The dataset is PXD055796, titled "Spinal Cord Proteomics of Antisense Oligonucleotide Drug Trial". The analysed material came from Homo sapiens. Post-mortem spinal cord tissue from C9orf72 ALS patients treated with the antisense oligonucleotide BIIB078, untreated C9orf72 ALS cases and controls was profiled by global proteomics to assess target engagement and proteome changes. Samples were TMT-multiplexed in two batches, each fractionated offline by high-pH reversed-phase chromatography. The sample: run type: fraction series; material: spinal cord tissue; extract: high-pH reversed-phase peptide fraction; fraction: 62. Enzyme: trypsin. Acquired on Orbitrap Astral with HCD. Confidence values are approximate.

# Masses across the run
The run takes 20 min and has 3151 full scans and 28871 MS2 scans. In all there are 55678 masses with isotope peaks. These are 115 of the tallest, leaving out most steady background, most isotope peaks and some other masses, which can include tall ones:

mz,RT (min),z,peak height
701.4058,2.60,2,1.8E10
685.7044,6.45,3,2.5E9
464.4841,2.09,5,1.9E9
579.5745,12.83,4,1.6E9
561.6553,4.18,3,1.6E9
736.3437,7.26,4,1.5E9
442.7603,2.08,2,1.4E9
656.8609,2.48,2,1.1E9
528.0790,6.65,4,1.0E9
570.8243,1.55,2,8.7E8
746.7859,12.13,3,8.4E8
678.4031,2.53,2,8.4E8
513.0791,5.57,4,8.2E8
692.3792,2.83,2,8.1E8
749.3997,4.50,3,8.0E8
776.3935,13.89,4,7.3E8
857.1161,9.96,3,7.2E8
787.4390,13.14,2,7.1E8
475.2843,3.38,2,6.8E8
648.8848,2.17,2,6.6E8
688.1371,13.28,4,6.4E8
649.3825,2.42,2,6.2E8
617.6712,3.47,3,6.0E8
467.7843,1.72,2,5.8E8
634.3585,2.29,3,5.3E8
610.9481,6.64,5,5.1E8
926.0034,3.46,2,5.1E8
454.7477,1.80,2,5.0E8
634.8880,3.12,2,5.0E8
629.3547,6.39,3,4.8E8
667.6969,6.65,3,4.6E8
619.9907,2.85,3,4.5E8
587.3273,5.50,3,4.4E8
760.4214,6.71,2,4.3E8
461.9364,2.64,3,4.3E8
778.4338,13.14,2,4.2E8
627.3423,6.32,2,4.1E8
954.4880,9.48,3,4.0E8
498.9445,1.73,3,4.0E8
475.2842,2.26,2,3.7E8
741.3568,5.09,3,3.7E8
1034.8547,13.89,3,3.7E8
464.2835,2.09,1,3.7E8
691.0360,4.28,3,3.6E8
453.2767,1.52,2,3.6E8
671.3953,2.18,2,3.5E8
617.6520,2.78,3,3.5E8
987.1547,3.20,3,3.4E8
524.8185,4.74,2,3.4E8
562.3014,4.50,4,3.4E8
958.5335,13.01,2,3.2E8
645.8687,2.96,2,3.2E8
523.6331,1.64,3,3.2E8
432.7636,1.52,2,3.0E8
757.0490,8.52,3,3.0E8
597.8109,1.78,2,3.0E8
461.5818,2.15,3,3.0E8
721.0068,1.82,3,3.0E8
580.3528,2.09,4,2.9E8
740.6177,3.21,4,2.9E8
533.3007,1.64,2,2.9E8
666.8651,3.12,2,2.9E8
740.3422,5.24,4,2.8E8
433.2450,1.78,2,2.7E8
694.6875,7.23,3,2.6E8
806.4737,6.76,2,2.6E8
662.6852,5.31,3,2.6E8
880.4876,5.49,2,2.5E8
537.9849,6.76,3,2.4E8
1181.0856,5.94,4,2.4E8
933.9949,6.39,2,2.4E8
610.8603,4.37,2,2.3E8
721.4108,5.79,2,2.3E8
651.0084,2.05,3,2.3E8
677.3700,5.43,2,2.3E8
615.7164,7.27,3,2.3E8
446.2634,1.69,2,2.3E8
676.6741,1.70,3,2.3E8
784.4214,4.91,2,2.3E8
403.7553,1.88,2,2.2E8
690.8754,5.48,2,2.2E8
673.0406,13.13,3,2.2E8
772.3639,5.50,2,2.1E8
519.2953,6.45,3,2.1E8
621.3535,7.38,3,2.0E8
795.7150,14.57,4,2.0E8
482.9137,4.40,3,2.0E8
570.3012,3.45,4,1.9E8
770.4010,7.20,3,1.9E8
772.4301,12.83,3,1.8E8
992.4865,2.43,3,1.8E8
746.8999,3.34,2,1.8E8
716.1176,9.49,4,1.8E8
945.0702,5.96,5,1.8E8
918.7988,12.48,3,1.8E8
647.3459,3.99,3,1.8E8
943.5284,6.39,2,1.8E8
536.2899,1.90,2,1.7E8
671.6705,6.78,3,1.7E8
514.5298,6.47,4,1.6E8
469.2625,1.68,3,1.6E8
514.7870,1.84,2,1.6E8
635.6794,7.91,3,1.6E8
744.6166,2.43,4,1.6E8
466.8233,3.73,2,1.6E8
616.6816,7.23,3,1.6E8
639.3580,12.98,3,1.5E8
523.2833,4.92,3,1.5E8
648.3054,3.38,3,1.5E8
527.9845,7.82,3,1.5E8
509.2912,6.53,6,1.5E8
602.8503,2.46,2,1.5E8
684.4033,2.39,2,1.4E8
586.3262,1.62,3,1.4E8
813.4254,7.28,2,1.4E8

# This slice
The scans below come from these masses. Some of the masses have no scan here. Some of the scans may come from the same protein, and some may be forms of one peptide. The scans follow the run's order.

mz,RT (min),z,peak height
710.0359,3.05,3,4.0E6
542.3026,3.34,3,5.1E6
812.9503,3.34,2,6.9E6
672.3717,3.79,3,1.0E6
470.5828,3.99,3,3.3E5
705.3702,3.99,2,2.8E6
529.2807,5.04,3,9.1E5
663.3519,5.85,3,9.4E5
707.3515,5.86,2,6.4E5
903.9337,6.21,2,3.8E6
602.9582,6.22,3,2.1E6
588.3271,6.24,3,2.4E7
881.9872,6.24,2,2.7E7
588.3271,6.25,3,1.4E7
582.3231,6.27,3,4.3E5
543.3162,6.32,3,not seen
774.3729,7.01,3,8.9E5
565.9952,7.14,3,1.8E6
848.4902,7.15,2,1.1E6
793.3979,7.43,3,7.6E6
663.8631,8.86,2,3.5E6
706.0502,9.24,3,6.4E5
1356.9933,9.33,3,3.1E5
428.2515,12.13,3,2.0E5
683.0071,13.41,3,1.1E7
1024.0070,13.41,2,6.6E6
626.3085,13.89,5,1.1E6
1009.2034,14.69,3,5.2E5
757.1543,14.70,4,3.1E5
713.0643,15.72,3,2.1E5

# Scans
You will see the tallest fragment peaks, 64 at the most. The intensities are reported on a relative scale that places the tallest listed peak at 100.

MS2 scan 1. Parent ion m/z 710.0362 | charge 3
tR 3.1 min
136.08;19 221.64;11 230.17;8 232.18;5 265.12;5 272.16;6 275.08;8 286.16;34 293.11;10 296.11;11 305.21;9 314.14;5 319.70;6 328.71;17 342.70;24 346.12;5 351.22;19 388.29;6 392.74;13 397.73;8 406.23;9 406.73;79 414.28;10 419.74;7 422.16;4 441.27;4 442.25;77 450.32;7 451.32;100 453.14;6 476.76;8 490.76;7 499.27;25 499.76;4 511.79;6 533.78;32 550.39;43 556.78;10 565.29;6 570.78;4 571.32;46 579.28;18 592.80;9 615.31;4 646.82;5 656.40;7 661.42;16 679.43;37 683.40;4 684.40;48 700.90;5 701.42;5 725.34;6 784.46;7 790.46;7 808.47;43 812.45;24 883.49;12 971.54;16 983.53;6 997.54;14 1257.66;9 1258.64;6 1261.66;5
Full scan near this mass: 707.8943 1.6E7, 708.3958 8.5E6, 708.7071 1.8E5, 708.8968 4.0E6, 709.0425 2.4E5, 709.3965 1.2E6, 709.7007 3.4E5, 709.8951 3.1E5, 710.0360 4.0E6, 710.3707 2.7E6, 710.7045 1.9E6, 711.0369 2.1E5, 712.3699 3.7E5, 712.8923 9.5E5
Best candidate: [TMTpro]-HELQANC[Carbamidomethyl]YEEVK[TMTpro], probability 0.99
Source protein: Cofilin-1 (CFL1, P23528)
Annotated peaks: 136.08: imm(Y), 221.64: b1^2, 265.12: internal YE-28, 275.08: internal NC[Carbamidomethyl], 286.16: b2^2, 293.11: internal YE, 305.21: cleaved tag, 314.14: internal QAN, 342.70: b3^2, 346.12: internal ANC[Carbamidomethyl], 397.73: b4-18^2, 406.73: b4^2, 414.28: a1, 422.16: internal YEE, 442.25: b5^2, 451.32: y1, 453.14: internal C[Carbamidomethyl]YE, 490.76: b6-17^2, 499.27: b6^2, 550.39: y2, 570.78: b7-17^2, 571.32: b2, 579.28: b7^2, 656.40: a3, 661.42: y3-18, 679.43: y3, 684.40: b3, 725.34: b9^2, 784.46: a4, 790.46: y4-18, 808.47: y4, 812.45: b4, 883.49: b5, 971.54: y5, 997.54: b6

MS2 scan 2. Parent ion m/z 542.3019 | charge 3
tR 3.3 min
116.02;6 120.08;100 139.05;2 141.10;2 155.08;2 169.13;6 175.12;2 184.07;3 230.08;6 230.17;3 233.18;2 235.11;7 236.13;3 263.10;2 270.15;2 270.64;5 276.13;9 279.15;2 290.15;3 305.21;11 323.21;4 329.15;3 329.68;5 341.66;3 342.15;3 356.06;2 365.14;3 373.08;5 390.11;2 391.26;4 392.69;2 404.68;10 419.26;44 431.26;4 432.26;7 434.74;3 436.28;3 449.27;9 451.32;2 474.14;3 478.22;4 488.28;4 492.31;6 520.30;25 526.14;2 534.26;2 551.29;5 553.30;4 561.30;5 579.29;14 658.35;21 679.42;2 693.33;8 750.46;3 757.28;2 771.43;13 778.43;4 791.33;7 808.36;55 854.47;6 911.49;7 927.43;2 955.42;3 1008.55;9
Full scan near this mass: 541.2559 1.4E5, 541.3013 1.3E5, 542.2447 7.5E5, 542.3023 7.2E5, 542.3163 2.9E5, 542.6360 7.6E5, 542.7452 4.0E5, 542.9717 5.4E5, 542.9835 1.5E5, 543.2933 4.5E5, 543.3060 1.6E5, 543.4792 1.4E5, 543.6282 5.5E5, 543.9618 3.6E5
Best candidate: [TMTpro]-GSAPPGPVPEGSIR, probability 0.99
Source protein: Glutathione S-transferase omega-1 (GSTO1, P78417)
Annotated peaks: 175.12: y1, 305.21: cleaved tag, 329.68: y6^2, 431.26: b2-18, 432.26: y4, 449.27: b2, 492.31: a3, 520.30: b3, 553.30: y11^2, 561.30: y5, 658.35: y6, 771.43: b6, 854.47: y8, 911.49: y9, 1008.55: y10

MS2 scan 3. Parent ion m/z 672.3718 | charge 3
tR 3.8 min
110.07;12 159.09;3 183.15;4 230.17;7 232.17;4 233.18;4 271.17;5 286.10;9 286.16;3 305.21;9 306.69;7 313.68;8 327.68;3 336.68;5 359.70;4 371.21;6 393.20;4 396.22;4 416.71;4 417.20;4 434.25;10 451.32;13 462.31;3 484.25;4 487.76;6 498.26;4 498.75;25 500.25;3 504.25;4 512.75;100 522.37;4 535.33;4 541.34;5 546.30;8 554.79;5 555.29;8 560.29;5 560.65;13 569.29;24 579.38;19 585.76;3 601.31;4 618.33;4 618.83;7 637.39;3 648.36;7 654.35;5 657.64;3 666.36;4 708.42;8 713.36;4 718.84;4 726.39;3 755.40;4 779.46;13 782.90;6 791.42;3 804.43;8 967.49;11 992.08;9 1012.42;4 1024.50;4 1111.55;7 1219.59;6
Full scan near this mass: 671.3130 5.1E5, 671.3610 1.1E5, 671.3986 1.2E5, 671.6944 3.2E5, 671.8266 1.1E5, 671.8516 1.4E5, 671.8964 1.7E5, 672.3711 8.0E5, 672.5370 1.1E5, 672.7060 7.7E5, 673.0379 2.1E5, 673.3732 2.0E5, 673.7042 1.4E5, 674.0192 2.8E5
Best candidate: [TMTpro]-VHAEN[Ammonia-loss]GELVAEGAK[TMTpro], probability 0.70
Source protein: Dihydropyrimidinase-related protein 5 (DPYSL5, Q9BPU6), if the peptide is right
Annotated peaks: 110.07: imm(H), 271.17: b2^2, 305.21: cleaved tag, 306.69: b3^2, 371.21: b4^2, 451.32: y1, 512.75: b7^2, 541.34: b2, 560.29: b8-18^2, 569.29: b8^2, 579.38: y3, 618.83: b9^2, 654.35: b10^2, 666.36: precursor-18^3, 708.42: y4, 779.46: y5, 782.90: b13^2, 1024.50: b7

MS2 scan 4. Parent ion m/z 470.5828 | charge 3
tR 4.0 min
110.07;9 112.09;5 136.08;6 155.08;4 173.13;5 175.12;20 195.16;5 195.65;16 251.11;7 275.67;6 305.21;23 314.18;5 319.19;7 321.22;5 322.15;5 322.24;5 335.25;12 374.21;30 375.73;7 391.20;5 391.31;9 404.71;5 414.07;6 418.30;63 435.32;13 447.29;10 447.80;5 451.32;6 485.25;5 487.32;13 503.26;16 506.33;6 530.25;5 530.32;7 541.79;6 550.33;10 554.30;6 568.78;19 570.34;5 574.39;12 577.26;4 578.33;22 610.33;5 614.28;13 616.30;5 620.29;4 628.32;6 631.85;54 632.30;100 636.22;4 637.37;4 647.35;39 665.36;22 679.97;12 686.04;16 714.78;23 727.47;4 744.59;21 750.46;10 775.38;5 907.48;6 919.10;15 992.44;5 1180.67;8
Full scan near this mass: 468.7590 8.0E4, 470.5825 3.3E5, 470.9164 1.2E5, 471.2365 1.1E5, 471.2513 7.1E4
Best candidate: [TMTpro]-LC[Carbamidomethyl]SLEEAQR, probability 0.99
Source protein: Caspase-1 (CASP1, P29466)
Annotated peaks: 112.09: imm(R-17), 175.12: y1, 305.21: cleaved tag, 374.21: y3, 418.30: b1, 485.25: y4-18, 503.26: y4, 550.33: a2, 578.33: b2, 614.28: y5-18, 632.30: y5, 637.37: a3, 647.35: b3-18, 665.36: b3, 907.48: b5, 992.44: y8

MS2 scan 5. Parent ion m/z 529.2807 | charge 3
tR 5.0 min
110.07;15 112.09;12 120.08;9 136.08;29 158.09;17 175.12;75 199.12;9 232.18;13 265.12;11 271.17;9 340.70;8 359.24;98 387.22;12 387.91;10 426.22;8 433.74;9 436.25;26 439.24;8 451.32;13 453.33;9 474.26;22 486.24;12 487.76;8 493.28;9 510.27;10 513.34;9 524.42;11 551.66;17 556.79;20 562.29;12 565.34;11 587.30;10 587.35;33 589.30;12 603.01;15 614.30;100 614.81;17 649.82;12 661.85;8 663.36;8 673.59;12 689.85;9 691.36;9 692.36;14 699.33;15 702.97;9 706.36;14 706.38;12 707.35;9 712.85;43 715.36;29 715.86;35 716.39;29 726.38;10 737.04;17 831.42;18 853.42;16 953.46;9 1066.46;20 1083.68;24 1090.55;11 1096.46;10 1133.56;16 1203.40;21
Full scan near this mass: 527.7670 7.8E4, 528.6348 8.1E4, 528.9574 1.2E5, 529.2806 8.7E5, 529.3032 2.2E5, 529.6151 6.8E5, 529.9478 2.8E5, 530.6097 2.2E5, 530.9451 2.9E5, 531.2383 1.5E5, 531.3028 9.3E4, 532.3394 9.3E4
Best candidate: [TMTpro]-MYRDELDALR, probability 0.99
Source protein: Girdin (CCDC88A, Q3V6T2)
Annotated peaks: 112.09: imm(R-17), 136.08: imm(Y), 158.09: y1-17, 175.12: y1, 271.17: y2-17, 359.24: y3, 436.25: b1, 474.26: y4, 556.79: b6^2, 587.35: y5, 614.30: b7^2, 649.82: b8^2, 706.36: b9^2, 716.39: y6, 831.42: y7, 853.42: b4-17, 1133.56: y9-17

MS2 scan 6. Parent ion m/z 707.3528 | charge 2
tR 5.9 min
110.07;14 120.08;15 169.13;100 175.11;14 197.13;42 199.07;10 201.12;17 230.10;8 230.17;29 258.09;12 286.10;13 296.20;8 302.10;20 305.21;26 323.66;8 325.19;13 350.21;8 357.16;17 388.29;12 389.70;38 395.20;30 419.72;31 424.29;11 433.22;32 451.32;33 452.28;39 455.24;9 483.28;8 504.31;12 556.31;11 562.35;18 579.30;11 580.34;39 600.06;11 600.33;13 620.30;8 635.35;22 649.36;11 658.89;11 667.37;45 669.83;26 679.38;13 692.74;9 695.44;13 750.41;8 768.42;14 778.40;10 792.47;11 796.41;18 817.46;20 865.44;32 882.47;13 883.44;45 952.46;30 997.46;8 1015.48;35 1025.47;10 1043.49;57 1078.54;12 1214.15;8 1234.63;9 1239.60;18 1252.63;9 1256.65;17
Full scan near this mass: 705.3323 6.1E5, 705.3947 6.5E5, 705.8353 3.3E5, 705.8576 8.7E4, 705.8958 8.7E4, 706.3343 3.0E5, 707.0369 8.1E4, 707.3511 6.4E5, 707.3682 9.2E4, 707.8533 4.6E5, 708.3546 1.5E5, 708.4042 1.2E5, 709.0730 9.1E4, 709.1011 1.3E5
Best candidate: [TMTpro]-FQSESC[Carbamidomethyl]PVVG, probability 0.99
Source protein: Kinesin-like protein KIF1A (KIF1A, Q12756)
Annotated peaks: 120.08: imm(F), 175.11: y2, 296.20: internal PVV, 305.21: cleaved tag, 357.16: internal C[Carbamidomethyl]PV, 424.29: a1, 452.28: b1, 580.34: b2, 649.36: b3-18, 667.37: b3, 768.42: a4, 778.40: b4-18, 796.41: b4, 865.44: b5-18, 883.44: b5, 1015.48: a6, 1025.47: b6-18, 1043.49: b6, 1239.60: b8

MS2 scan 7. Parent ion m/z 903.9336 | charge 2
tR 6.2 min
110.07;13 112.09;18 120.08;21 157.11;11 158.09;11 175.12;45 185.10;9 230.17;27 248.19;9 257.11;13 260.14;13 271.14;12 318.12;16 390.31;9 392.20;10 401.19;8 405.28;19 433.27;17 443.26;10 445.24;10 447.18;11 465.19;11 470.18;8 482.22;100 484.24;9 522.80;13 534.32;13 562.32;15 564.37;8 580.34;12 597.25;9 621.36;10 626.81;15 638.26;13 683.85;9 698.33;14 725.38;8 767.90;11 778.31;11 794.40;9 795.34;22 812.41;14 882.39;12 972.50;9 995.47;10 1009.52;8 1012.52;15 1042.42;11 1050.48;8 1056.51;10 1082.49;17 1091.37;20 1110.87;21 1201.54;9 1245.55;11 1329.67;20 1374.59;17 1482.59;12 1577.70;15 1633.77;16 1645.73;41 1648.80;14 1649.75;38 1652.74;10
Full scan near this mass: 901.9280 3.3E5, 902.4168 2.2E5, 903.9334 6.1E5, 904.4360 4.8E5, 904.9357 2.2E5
Best candidate: [TMTpro]-QEYSISPTDFC[Carbamidomethyl]R, probability 0.99
Source protein: Mitochondrial Rho GTPase 1 (RHOT1, Q8IXI2)
Annotated peaks: 112.09: imm(R-17), 120.08: imm(F), 157.11: y1-18, 158.09: y1-17, 175.12: y1, 318.12: y2-17, 405.28: a1, 433.27: b1, 465.19: y3-17, 482.22: y3, 534.32: a2, 562.32: b2, 597.25: y4, 725.38: b3, 778.31: y6-17, 794.40: b4-18, 795.34: y6, 812.41: b4, 882.39: y7, 995.47: y8, 1012.52: b6, 1082.49: y9, 1245.55: y10, 1374.59: y11

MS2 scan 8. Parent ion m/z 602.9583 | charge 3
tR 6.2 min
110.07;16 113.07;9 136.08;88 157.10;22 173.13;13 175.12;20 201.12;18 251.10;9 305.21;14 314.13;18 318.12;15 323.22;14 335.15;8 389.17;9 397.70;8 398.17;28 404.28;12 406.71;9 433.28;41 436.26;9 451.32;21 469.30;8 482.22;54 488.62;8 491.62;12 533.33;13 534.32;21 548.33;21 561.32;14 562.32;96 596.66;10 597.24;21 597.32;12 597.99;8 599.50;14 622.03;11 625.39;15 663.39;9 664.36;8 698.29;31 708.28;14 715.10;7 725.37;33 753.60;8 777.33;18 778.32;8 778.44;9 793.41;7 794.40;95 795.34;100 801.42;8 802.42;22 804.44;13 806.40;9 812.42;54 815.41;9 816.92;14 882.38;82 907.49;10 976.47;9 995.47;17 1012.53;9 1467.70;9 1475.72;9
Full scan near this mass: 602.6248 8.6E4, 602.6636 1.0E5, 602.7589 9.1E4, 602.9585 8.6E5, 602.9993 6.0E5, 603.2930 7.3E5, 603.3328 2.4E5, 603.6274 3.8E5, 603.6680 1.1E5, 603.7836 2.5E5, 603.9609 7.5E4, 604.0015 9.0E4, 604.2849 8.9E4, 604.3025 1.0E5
The same neutral mass as scan 7, in a different charge state and at about the same time. Shared peaks include scan 7's b4, b6, y1, y3, y4, y6, y7 and y8.
Best candidate: [TMTpro]-QEYSISPTDFC[Carbamidomethyl]R, probability 0.99
Source protein: Mitochondrial Rho GTPase 1 (RHOT1, Q8IXI2)
Annotated peaks: 136.08: imm(Y), 173.13: internal SI-28, 175.12: y1, 201.12: internal SI, 251.10: internal YS, 305.21: cleaved tag, 314.13: internal PTD, 318.12: y2-17, 335.15: y2, 389.17: y6-18^2, 398.17: y6^2, 433.28: b1, 482.22: y3, 534.32: a2, 562.32: b2, 597.24: y4, 698.29: y5, 725.37: b3, 777.33: y6-18, 778.32: y6-17, 794.40: b4-18, 795.34: y6, 812.42: b4, 882.38: y7, 907.49: b5-18, 995.47: y8, 1012.53: b6

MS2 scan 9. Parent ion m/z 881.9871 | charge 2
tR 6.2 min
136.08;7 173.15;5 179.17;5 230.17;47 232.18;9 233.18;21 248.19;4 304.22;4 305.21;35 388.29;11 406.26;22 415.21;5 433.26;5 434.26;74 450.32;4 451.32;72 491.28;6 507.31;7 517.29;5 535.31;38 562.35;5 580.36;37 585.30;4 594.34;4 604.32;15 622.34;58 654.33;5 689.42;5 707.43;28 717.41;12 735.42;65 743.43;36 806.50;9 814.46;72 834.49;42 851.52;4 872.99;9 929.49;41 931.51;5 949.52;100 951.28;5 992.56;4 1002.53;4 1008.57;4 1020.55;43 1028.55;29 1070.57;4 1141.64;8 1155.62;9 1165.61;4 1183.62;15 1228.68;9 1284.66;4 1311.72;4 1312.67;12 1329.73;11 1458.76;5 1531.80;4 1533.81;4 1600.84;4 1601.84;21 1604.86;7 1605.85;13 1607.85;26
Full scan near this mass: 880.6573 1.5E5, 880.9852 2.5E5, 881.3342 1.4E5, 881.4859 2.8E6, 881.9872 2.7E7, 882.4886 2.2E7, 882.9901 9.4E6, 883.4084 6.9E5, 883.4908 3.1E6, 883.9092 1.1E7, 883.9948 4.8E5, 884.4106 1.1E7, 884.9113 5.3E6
Best candidate: [TMTpro]-ETSLVDAYEK[TMTpro], probability 0.99
Source protein: Dihydropyrimidinase-related protein 5 (DPYSL5, Q9BPU6)
Annotated peaks: 136.08: imm(Y), 305.21: cleaved tag, 406.26: a1, 434.26: b1, 451.32: y1, 507.31: a2, 517.29: b2-18, 535.31: b2, 562.35: y2-18, 580.36: y2, 594.34: a3, 604.32: b3-18, 622.34: b3, 707.43: a4, 717.41: b4-18, 735.42: b4, 743.43: y3, 814.46: y4, 834.49: b5, 872.99: precursor-18^2, 929.49: y5, 931.51: b6-18, 949.52: b6, 992.56: a7, 1002.53: b7-18, 1020.55: b7, 1028.55: y6, 1141.64: y7, 1155.62: a8, 1165.61: b8-18, 1183.62: b8, 1228.68: y8, 1284.66: a9, 1311.72: y9-18, 1312.67: b9, 1329.73: y9

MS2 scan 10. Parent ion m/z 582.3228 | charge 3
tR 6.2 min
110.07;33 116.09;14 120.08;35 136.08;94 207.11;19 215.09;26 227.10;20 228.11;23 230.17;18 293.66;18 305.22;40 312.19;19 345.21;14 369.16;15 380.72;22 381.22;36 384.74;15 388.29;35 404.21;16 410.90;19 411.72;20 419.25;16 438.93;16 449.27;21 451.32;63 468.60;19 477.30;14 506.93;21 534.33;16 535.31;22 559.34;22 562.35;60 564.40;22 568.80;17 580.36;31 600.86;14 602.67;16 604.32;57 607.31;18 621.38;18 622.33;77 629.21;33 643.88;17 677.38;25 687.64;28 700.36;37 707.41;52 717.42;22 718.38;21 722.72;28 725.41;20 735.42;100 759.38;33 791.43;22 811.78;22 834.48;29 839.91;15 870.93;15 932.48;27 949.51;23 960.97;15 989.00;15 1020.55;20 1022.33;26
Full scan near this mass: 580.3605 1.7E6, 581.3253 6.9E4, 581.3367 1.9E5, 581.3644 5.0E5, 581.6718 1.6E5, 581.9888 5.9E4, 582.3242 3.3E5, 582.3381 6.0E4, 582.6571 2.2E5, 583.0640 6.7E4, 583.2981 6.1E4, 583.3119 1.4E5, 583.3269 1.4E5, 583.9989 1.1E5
Against scan 9, the neutral mass is about 18.01 Da lighter. The peaks in common include scan 9's b2, b3, b4, b5, b6, b7 and y1. Moved by the same mass: that scan's y2 to 562.35, y3 to 725.41.
Best candidate: [TMTpro]-ETSLVDAYE[Dehydrated]K[TMTpro], probability 0.85
Source protein: Dihydropyrimidinase-related protein 5 (DPYSL5, Q9BPU6)
Annotated peaks: 136.08: imm(Y), 451.32: y1, 535.31: b2, 562.35: y2, 604.32: b3-18, 622.33: b3, 725.41: y3, 735.42: b4, 834.48: b5, 949.51: b6, 1020.55: b7

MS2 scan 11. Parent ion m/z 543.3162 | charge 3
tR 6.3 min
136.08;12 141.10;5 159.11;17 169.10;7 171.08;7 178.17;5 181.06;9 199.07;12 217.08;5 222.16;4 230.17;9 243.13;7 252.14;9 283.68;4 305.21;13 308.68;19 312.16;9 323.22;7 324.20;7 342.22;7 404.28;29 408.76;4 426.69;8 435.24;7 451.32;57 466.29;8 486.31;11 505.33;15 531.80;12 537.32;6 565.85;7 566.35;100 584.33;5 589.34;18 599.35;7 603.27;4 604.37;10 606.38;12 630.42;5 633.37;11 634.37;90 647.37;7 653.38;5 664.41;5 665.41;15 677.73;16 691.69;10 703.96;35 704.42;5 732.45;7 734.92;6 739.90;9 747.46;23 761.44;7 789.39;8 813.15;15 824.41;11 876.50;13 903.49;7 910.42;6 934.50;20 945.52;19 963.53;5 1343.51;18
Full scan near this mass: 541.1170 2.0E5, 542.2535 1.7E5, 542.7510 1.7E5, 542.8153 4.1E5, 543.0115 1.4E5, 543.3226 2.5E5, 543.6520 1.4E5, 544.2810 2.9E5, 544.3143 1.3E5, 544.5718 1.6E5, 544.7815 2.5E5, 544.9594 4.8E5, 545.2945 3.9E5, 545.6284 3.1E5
Best candidate: [TMTpro]-VTELESVDK[TMTpro], probability 0.99
Source protein: TNF receptor-associated factor 3 (TRAF3, Q13114)
Annotated peaks: 199.07: internal ES-18, 217.08: internal ES, 243.13: internal EL, 283.68: y2^2, 305.21: cleaved tag, 324.20: y3-18^2, 404.28: b1, 451.32: y1, 505.33: b2, 537.32: precursor-18^3, 566.35: y2, 606.38: a3, 634.37: b3, 665.41: y3, 747.46: b4, 876.50: b5, 945.52: b6-18, 963.53: b6

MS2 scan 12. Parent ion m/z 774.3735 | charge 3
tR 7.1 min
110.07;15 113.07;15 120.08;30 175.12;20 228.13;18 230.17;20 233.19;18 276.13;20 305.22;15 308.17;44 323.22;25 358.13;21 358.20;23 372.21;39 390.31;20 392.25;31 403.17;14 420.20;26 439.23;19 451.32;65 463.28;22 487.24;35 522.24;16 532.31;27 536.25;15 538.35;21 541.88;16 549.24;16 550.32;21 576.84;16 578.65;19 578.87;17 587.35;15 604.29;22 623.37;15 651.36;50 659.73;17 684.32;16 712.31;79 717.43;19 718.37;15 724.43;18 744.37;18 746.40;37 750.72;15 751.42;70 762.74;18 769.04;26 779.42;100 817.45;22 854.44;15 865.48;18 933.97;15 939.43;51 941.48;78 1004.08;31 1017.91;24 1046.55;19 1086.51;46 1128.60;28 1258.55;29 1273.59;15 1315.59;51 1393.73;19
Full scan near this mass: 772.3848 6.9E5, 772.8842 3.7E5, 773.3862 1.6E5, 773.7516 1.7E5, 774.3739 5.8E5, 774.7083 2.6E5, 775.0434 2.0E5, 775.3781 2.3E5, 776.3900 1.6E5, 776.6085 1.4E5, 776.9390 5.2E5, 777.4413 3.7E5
Best candidate: [TMTpro]-SASTQVQGGDFNLYENMR, probability 0.99
Source protein: Dihydropyrimidinase-related protein 5 (DPYSL5, Q9BPU6)
Annotated peaks: 120.08: imm(F), 175.12: y1, 305.22: cleaved tag, 358.13: internal QGGD, 392.25: b1, 403.17: y3-17, 420.20: y3, 463.28: b2, 532.31: b3-18, 549.24: y4, 550.32: b3, 623.37: a4, 651.36: b4, 712.31: y5, 751.42: a5, 779.42: b5, 939.43: y7, 1046.55: b8-17, 1086.51: y8, 1258.55: y10, 1315.59: y11

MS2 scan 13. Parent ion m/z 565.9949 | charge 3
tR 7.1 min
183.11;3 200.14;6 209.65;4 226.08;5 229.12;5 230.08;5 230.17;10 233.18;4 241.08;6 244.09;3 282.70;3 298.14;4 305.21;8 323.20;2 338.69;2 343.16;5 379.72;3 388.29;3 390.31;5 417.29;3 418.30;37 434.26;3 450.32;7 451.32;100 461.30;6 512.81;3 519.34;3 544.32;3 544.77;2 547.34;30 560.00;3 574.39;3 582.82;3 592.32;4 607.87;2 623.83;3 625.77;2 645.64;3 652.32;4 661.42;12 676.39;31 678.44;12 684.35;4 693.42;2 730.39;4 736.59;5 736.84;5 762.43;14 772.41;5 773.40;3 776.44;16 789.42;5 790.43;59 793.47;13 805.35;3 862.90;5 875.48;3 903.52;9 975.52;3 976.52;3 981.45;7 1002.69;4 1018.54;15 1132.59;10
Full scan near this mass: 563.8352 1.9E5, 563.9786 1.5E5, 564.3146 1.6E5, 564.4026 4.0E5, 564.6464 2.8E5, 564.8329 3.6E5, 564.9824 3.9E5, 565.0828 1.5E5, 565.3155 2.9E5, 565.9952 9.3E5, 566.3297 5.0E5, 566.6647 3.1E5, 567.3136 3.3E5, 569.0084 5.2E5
Best candidate: [TMTpro]-LEENIDNIK[TMTpro], probability 0.99
Source protein: DNA repair protein RAD50 (RAD50, Q92878)
Annotated peaks: 226.08: internal EN-18, 229.12: internal ID, 230.08: internal DN, 244.09: internal EN, 282.70: y2^2, 305.21: cleaved tag, 343.16: internal NID, 390.31: a1, 418.30: b1, 451.32: y1, 519.34: a2, 547.34: b2, 560.00: precursor-18^3, 661.42: y3-17, 676.39: b3, 678.44: y3, 762.43: a4, 772.41: b4-18, 773.40: b4-17, 776.44: y4-17, 790.43: b4, 793.47: y4, 903.52: b5, 1018.54: b6, 1132.59: b7

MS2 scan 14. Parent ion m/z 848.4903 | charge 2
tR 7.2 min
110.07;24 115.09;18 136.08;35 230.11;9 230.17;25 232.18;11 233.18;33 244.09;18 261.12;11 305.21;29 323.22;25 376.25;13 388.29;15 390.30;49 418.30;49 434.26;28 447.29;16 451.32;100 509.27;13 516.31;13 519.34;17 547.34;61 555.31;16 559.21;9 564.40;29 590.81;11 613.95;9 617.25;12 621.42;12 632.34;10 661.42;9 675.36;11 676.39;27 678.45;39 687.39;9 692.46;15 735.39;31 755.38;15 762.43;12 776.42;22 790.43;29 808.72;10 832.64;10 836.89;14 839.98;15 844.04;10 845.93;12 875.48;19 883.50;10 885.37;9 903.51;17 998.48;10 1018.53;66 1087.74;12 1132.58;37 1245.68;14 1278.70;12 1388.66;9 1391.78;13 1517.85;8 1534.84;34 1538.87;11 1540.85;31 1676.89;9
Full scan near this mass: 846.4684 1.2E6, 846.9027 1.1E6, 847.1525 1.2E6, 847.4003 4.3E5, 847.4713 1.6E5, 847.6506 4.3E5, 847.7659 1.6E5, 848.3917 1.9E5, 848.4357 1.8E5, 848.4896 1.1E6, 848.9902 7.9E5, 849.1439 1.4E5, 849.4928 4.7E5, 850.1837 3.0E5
The same neutral mass as scan 13, at another charge and at about the same time. Shared peaks include scan 13's b2, b3, b4, b5, b6, b7, y1 and y3.
Best candidate: [TMTpro]-LEENIDNIK[TMTpro], probability 0.99
Source protein: DNA repair protein RAD50 (RAD50, Q92878)
Annotated peaks: 305.21: cleaved tag, 390.30: a1, 418.30: b1, 451.32: y1, 519.34: a2, 547.34: b2, 564.40: y2, 661.42: y3-17, 676.39: b3, 678.45: y3, 762.43: a4, 790.43: b4, 839.98: precursor-17^2, 903.51: b5, 1018.53: b6, 1132.58: b7, 1245.68: b8, 1278.70: y8

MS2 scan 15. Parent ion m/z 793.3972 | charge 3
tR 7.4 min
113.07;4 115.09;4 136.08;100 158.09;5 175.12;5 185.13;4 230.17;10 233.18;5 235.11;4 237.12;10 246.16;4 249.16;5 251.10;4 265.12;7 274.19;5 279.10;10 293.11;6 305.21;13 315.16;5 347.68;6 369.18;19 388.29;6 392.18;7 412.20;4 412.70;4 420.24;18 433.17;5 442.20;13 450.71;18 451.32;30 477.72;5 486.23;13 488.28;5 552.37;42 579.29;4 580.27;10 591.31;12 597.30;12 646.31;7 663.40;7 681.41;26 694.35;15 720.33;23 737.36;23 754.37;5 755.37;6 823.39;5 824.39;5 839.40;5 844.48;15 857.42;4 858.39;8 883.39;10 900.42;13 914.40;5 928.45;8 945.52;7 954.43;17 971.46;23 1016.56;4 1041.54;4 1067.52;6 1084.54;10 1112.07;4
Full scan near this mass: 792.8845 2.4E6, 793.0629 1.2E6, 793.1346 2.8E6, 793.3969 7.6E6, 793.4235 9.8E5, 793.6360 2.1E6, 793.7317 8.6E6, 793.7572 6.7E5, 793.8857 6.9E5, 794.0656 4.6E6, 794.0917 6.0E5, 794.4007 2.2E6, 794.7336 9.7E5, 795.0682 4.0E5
Best candidate: [TMTpro]-DC[Carbamidomethyl]R[Deamidated]YALYDATYETK[TMTpro], probability 0.90
Source protein: Cofilin-1 (CFL1, P23528) (or a close relative)
Annotated peaks: 136.08: imm(Y), 185.13: internal AL, 235.11: internal YA, 237.12: internal TY-28, 251.10: internal YD-28, 265.12: internal TY, 279.10: internal YD, 293.11: internal YE, 305.21: cleaved tag, 369.18: b3^2, 392.18: internal LYD, 420.24: b1, 442.20: b4-17^2, 450.71: b4^2, 451.32: y1, 477.72: b5-17^2, 486.23: b5^2, 552.37: y2, 580.27: b2, 663.40: y3-18, 681.41: y3, 720.33: b3-17, 737.36: b3, 844.48: y4, 883.39: b4-17, 900.42: b4, 945.52: y5, 954.43: b5-17, 971.46: b5, 1016.56: y6, 1067.52: b6-17, 1084.54: b6

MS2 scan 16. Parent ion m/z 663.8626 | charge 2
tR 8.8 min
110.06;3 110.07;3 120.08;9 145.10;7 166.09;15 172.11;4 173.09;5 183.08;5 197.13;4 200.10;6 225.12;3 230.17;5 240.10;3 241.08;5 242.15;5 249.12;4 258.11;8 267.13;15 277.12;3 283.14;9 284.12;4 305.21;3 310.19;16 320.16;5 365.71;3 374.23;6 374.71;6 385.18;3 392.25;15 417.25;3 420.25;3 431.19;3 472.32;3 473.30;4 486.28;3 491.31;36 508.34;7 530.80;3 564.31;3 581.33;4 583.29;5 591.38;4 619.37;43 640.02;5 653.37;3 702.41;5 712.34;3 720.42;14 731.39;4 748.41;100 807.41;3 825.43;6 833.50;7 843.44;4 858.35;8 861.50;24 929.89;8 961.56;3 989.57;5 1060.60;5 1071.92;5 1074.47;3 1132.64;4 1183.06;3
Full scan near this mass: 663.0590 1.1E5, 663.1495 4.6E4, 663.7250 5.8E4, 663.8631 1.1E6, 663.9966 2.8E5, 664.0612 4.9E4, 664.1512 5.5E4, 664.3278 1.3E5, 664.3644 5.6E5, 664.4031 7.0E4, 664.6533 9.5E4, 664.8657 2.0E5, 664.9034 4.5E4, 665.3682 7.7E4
Best candidate: [TMTpro]-SVQEIQATF, probability 0.99
Source protein: Alpha-1-acid glycoprotein 1 (ORM1, P02763) (or a close relative)
Annotated peaks: 120.08: imm(F), 145.10: internal AT-28, 166.09: y1, 172.11: internal QA-28, 173.09: internal AT, 200.10: internal QA, 240.10: internal QE-18, 242.15: internal IQ, 249.12: y2-18, 258.11: internal QE, 267.13: y2, 305.21: cleaved tag, 320.16: y3-18, 392.25: b1, 473.30: b2-18, 491.31: b2, 591.38: a3, 619.37: b3, 720.42: a4, 731.39: b4-17, 748.41: b4, 833.50: a5, 861.50: b5, 961.56: a6, 989.57: b6, 1060.60: b7

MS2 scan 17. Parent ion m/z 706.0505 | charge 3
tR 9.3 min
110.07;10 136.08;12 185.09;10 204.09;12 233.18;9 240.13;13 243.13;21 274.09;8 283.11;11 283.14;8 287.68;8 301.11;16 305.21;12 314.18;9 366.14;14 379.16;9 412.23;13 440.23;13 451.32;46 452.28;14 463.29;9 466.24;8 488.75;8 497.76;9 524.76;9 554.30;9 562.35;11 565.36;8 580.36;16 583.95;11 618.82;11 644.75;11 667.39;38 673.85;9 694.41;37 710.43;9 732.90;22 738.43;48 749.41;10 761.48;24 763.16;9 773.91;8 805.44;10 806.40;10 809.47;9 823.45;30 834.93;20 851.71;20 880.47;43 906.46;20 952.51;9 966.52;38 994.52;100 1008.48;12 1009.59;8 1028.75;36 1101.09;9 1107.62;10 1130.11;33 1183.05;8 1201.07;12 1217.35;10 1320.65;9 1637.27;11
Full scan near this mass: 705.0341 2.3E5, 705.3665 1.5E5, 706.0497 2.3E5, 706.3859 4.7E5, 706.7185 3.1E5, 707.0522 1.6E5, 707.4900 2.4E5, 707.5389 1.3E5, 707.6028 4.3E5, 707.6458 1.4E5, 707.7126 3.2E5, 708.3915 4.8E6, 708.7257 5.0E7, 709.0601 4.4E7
Best candidate: [TMTpro]-FLEEGNLEAAASEK[TMTpro], probability 0.99
Source protein: Oxysterol-binding protein-related protein 6 (OSBPL6, Q9BZF3)
Annotated peaks: 301.11: internal EGN, 451.32: y1, 452.28: b1, 562.35: y2-18, 565.36: b2, 580.36: y2, 667.39: y3, 694.41: b3, 738.43: y4, 805.44: b4-18, 809.47: y5, 823.45: b4, 880.47: b5, 966.52: a6, 994.52: b6, 1107.62: b7

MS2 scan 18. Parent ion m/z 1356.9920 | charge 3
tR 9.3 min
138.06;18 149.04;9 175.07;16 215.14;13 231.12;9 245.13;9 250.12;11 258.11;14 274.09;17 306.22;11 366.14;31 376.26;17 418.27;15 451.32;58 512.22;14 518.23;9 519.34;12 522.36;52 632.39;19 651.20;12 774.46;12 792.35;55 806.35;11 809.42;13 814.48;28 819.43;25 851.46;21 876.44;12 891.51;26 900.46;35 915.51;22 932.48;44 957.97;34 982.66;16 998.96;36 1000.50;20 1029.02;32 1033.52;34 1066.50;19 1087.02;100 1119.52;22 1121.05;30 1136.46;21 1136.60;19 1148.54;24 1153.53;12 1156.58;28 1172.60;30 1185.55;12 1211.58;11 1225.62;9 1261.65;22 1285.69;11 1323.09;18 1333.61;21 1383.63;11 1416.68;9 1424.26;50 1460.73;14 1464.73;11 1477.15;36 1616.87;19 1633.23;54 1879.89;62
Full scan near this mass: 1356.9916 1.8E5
Best candidate: [TMTpro]-C[Carbamidomethyl]K[TMTpro]LEEM[Oxidation]GFQDSDGDSQPFSLQETYEAK[TMTpro] selected as M+1, probability 0.55
Source protein: Septin-8 (SEPTIN8, Q92599), if the peptide is right
Annotated peaks: 451.32: y1, 522.36: y2, 915.51: y5, 1153.53: b15-18^2, 1172.60: y7, 1285.69: y8, 1383.63: b19-17^2, 1616.87: y11

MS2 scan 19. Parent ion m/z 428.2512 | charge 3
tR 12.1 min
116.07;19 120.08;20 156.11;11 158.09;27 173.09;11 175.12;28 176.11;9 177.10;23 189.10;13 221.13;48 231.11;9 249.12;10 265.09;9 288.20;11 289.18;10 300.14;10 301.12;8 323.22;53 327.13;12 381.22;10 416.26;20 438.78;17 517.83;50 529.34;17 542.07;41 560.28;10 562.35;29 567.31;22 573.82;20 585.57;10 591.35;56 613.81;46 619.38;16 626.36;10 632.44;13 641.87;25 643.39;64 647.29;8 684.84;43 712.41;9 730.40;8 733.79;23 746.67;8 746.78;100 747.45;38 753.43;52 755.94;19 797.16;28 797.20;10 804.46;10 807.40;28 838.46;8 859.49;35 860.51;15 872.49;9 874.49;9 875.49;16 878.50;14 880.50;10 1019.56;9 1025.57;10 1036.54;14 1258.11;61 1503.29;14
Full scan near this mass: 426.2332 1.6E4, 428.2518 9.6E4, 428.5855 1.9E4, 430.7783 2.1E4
Best candidate: no confident match

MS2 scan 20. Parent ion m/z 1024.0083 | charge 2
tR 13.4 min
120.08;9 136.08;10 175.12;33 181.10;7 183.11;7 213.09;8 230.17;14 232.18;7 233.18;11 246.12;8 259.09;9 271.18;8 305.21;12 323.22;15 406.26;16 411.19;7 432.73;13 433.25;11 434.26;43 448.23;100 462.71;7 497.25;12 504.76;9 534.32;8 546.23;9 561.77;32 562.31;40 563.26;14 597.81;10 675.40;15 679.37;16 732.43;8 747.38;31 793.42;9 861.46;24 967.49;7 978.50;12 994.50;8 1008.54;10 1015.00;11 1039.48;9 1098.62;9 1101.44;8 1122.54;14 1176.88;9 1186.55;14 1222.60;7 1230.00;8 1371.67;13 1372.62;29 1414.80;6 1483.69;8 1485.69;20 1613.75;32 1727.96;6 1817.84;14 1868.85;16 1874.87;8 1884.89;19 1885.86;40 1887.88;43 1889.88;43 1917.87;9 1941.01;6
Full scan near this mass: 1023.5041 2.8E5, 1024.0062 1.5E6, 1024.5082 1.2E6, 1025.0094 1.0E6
Best candidate: [TMTpro]-EQLGEFYEALDC[Carbamidomethyl]LR, probability 0.99
Source protein: Alpha-1-acid glycoprotein 1 (ORM1, P02763)
Annotated peaks: 120.08: imm(F), 136.08: imm(Y), 175.12: y1, 271.18: y2-17, 305.21: cleaved tag, 406.26: a1, 434.26: b1, 448.23: y3, 534.32: a2, 546.23: y4-17, 562.31: b2, 563.26: y4, 675.40: b3, 747.38: y6, 861.46: b5, 1008.54: b6, 1015.00: precursor-18^2, 1039.48: y8, 1186.55: y9, 1371.67: b9, 1372.62: y11, 1485.69: y12, 1613.75: y13

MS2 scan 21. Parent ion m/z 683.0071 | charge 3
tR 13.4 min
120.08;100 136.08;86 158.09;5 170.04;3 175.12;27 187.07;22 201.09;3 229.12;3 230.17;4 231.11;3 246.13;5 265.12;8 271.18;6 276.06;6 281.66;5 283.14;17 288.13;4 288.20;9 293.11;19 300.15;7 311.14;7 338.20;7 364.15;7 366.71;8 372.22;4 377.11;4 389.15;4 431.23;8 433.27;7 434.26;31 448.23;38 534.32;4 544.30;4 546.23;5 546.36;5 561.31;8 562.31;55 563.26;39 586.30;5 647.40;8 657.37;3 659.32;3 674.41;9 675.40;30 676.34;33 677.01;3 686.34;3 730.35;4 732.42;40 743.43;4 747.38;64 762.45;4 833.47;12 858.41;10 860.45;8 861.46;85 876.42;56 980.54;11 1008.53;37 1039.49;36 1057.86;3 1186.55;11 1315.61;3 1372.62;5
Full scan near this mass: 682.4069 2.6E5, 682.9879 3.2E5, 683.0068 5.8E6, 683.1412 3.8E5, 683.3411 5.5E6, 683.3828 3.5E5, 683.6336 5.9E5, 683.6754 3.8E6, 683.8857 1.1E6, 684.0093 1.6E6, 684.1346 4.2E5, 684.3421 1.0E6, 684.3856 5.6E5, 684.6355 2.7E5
Same neutral mass as scan 20, at another charge and at about the same time. Shared peaks include that scan's b6, y1, y3, y4, y6, y8, y9 and y11.
Best candidate: [TMTpro]-EQLGEFYEALDC[Carbamidomethyl]LR, probability 0.99
Source protein: Alpha-1-acid glycoprotein 1 (ORM1, P02763)
Annotated peaks: 120.08: imm(F), 136.08: imm(Y), 158.09: y1-17, 175.12: y1, 187.07: internal GE, 201.09: internal EA, 229.12: internal LD, 265.12: internal YE-28, 271.18: y2-17, 276.06: internal DC[Carbamidomethyl], 283.14: internal FY-28, 288.20: y2, 293.11: internal YE, 300.15: internal LGE, 311.14: internal FY, 364.15: internal YEA, 389.15: internal LDC[Carbamidomethyl], 434.26: b1, 448.23: y3, 534.32: a2, 544.30: b2-18, 546.23: y4-17, 562.31: b2, 563.26: y4, 647.40: a3, 659.32: y5-17, 675.40: b3, 676.34: y5, 677.01: precursor-18^3, 730.35: y6-17, 732.42: b4, 747.38: y6, 833.47: a5, 858.41: y7-18, 861.46: b5, 876.42: y7, 980.54: a6, 1008.53: b6, 1039.49: y8, 1186.55: y9, 1315.61: y10, 1372.62: y11

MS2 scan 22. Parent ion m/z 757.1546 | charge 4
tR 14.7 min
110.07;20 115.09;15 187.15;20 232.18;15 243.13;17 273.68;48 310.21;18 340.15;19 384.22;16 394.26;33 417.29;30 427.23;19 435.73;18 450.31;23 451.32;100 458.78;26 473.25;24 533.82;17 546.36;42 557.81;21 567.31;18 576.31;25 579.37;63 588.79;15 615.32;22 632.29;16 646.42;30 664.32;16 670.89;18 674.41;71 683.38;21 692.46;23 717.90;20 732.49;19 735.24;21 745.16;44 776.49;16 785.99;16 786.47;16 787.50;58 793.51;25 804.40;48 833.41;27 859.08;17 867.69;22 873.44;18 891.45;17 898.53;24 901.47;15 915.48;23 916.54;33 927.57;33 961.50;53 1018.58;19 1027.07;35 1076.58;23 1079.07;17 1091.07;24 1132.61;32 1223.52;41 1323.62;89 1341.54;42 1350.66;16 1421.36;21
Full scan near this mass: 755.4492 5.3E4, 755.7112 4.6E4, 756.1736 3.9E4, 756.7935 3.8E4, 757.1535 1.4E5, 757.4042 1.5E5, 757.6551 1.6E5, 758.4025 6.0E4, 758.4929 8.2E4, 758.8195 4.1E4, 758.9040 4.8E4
Best candidate: [TMTpro]-IQQLESELQDLEMENQTLQK[TMTpro], probability 0.90
Source protein: Girdin (CCDC88A, Q3V6T2)
Annotated peaks: 451.32: y1, 546.36: b2, 579.37: y2, 646.42: a3, 674.41: b3, 692.46: y3, 776.49: y4-17, 787.50: b4, 793.51: y4, 898.53: b5-18, 916.54: b5, 1018.58: y6-17, 1132.61: b7

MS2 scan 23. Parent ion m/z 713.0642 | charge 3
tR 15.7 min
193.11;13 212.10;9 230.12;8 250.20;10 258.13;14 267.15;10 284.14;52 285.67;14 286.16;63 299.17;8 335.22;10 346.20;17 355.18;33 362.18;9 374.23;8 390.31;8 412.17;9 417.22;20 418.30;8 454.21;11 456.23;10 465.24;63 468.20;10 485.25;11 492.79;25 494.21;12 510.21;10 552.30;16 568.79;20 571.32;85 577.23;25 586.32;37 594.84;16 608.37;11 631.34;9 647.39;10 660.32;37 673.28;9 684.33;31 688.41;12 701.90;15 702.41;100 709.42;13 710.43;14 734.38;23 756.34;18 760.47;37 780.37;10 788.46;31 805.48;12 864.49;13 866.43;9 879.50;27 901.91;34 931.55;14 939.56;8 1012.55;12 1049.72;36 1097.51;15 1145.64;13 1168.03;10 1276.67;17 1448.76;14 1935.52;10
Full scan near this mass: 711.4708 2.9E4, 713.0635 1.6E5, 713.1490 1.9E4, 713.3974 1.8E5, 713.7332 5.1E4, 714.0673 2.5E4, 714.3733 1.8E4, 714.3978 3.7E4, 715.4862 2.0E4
Best candidate: no confident match

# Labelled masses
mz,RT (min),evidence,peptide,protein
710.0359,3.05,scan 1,[TMTpro]-HELQANC[Carbamidomethyl]YEEVK[TMTpro],CFL1
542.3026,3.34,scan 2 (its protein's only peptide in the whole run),[TMTpro]-GSAPPGPVPEGSIR,GSTO1 (rests on one peptide)
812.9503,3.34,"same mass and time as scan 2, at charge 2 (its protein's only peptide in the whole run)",[TMTpro]-GSAPPGPVPEGSIR,GSTO1 (rests on one peptide)
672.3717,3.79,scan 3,[TMTpro]-VHAEN[Ammonia-loss]GELVAEGAK[TMTpro] (uncertain),"DPYSL5, if the peptide is right"
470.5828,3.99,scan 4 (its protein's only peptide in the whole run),[TMTpro]-LC[Carbamidomethyl]SLEEAQR,CASP1 (rests on one peptide)
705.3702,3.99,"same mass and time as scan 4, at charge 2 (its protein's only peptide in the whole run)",[TMTpro]-LC[Carbamidomethyl]SLEEAQR,CASP1 (rests on one peptide)
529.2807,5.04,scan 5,[TMTpro]-MYRDELDALR,CCDC88A
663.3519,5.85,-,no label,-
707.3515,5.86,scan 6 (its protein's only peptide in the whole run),[TMTpro]-FQSESC[Carbamidomethyl]PVVG,KIF1A (rests on one peptide)
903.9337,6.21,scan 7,[TMTpro]-QEYSISPTDFC[Carbamidomethyl]R,RHOT1
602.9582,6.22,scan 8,[TMTpro]-QEYSISPTDFC[Carbamidomethyl]R,RHOT1
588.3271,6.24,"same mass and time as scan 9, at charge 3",[TMTpro]-ETSLVDAYEK[TMTpro],DPYSL5
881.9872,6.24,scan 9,[TMTpro]-ETSLVDAYEK[TMTpro],DPYSL5
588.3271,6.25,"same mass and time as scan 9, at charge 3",[TMTpro]-ETSLVDAYEK[TMTpro],DPYSL5
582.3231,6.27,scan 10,[TMTpro]-ETSLVDAYE[Dehydrated]K[TMTpro],DPYSL5
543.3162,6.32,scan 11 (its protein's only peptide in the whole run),[TMTpro]-VTELESVDK[TMTpro],TRAF3 (rests on one peptide)
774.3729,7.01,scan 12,[TMTpro]-SASTQVQGGDFNLYENMR,DPYSL5
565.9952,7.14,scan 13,[TMTpro]-LEENIDNIK[TMTpro],RAD50
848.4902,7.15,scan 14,[TMTpro]-LEENIDNIK[TMTpro],RAD50
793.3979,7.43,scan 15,[TMTpro]-DC[Carbamidomethyl]R[Deamidated]YALYDATYETK[TMTpro],CFL1 (or a close relative)
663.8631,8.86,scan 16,[TMTpro]-SVQEIQATF,ORM1 (or a close relative)
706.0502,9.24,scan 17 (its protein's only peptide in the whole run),[TMTpro]-FLEEGNLEAAASEK[TMTpro],OSBPL6 (rests on one peptide)
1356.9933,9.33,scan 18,[TMTpro]-C[Carbamidomethyl]K[TMTpro]LEEM[Oxidation]GFQDSDGDSQPFSLQETYEAK[TMTpro] selected as M+1 (uncertain),"SEPTIN8, if the peptide is right"
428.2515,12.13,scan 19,no label,-
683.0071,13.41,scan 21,[TMTpro]-EQLGEFYEALDC[Carbamidomethyl]LR,ORM1
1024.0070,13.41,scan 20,[TMTpro]-EQLGEFYEALDC[Carbamidomethyl]LR,ORM1
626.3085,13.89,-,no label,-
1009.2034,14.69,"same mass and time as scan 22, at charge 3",[TMTpro]-IQQLESELQDLEMENQTLQK[TMTpro],CCDC88A
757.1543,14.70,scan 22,[TMTpro]-IQQLESELQDLEMENQTLQK[TMTpro],CCDC88A
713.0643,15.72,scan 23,no label,-

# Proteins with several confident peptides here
- Scans 1 and 15: 2 peptides of Cofilin-1 (CFL1, P23528). These scans cover residues 79-92 and 133-144 of its 166 residues. 1 of the peptides could also come from a close relative.
- Scans 5 and 22: 2 peptides of Girdin (CCDC88A, Q3V6T2). These scans cover residues 307-316 and 779-798 of its 1871 residues.
- Scans 9, 10 and 12: 2 peptides of Dihydropyrimidinase-related protein 5 (DPYSL5, Q9BPU6). These scans cover residues 106-115 and 414-431 of its 564 residues. Scan 3 may belong here too.
- Scans 16, 20 and 21: 2 peptides of Alpha-1-acid glycoprotein 1 (ORM1, P02763). These scans cover residues 58-66 and 154-167 of its 201 residues. 1 of the peptides could also come from a close relative.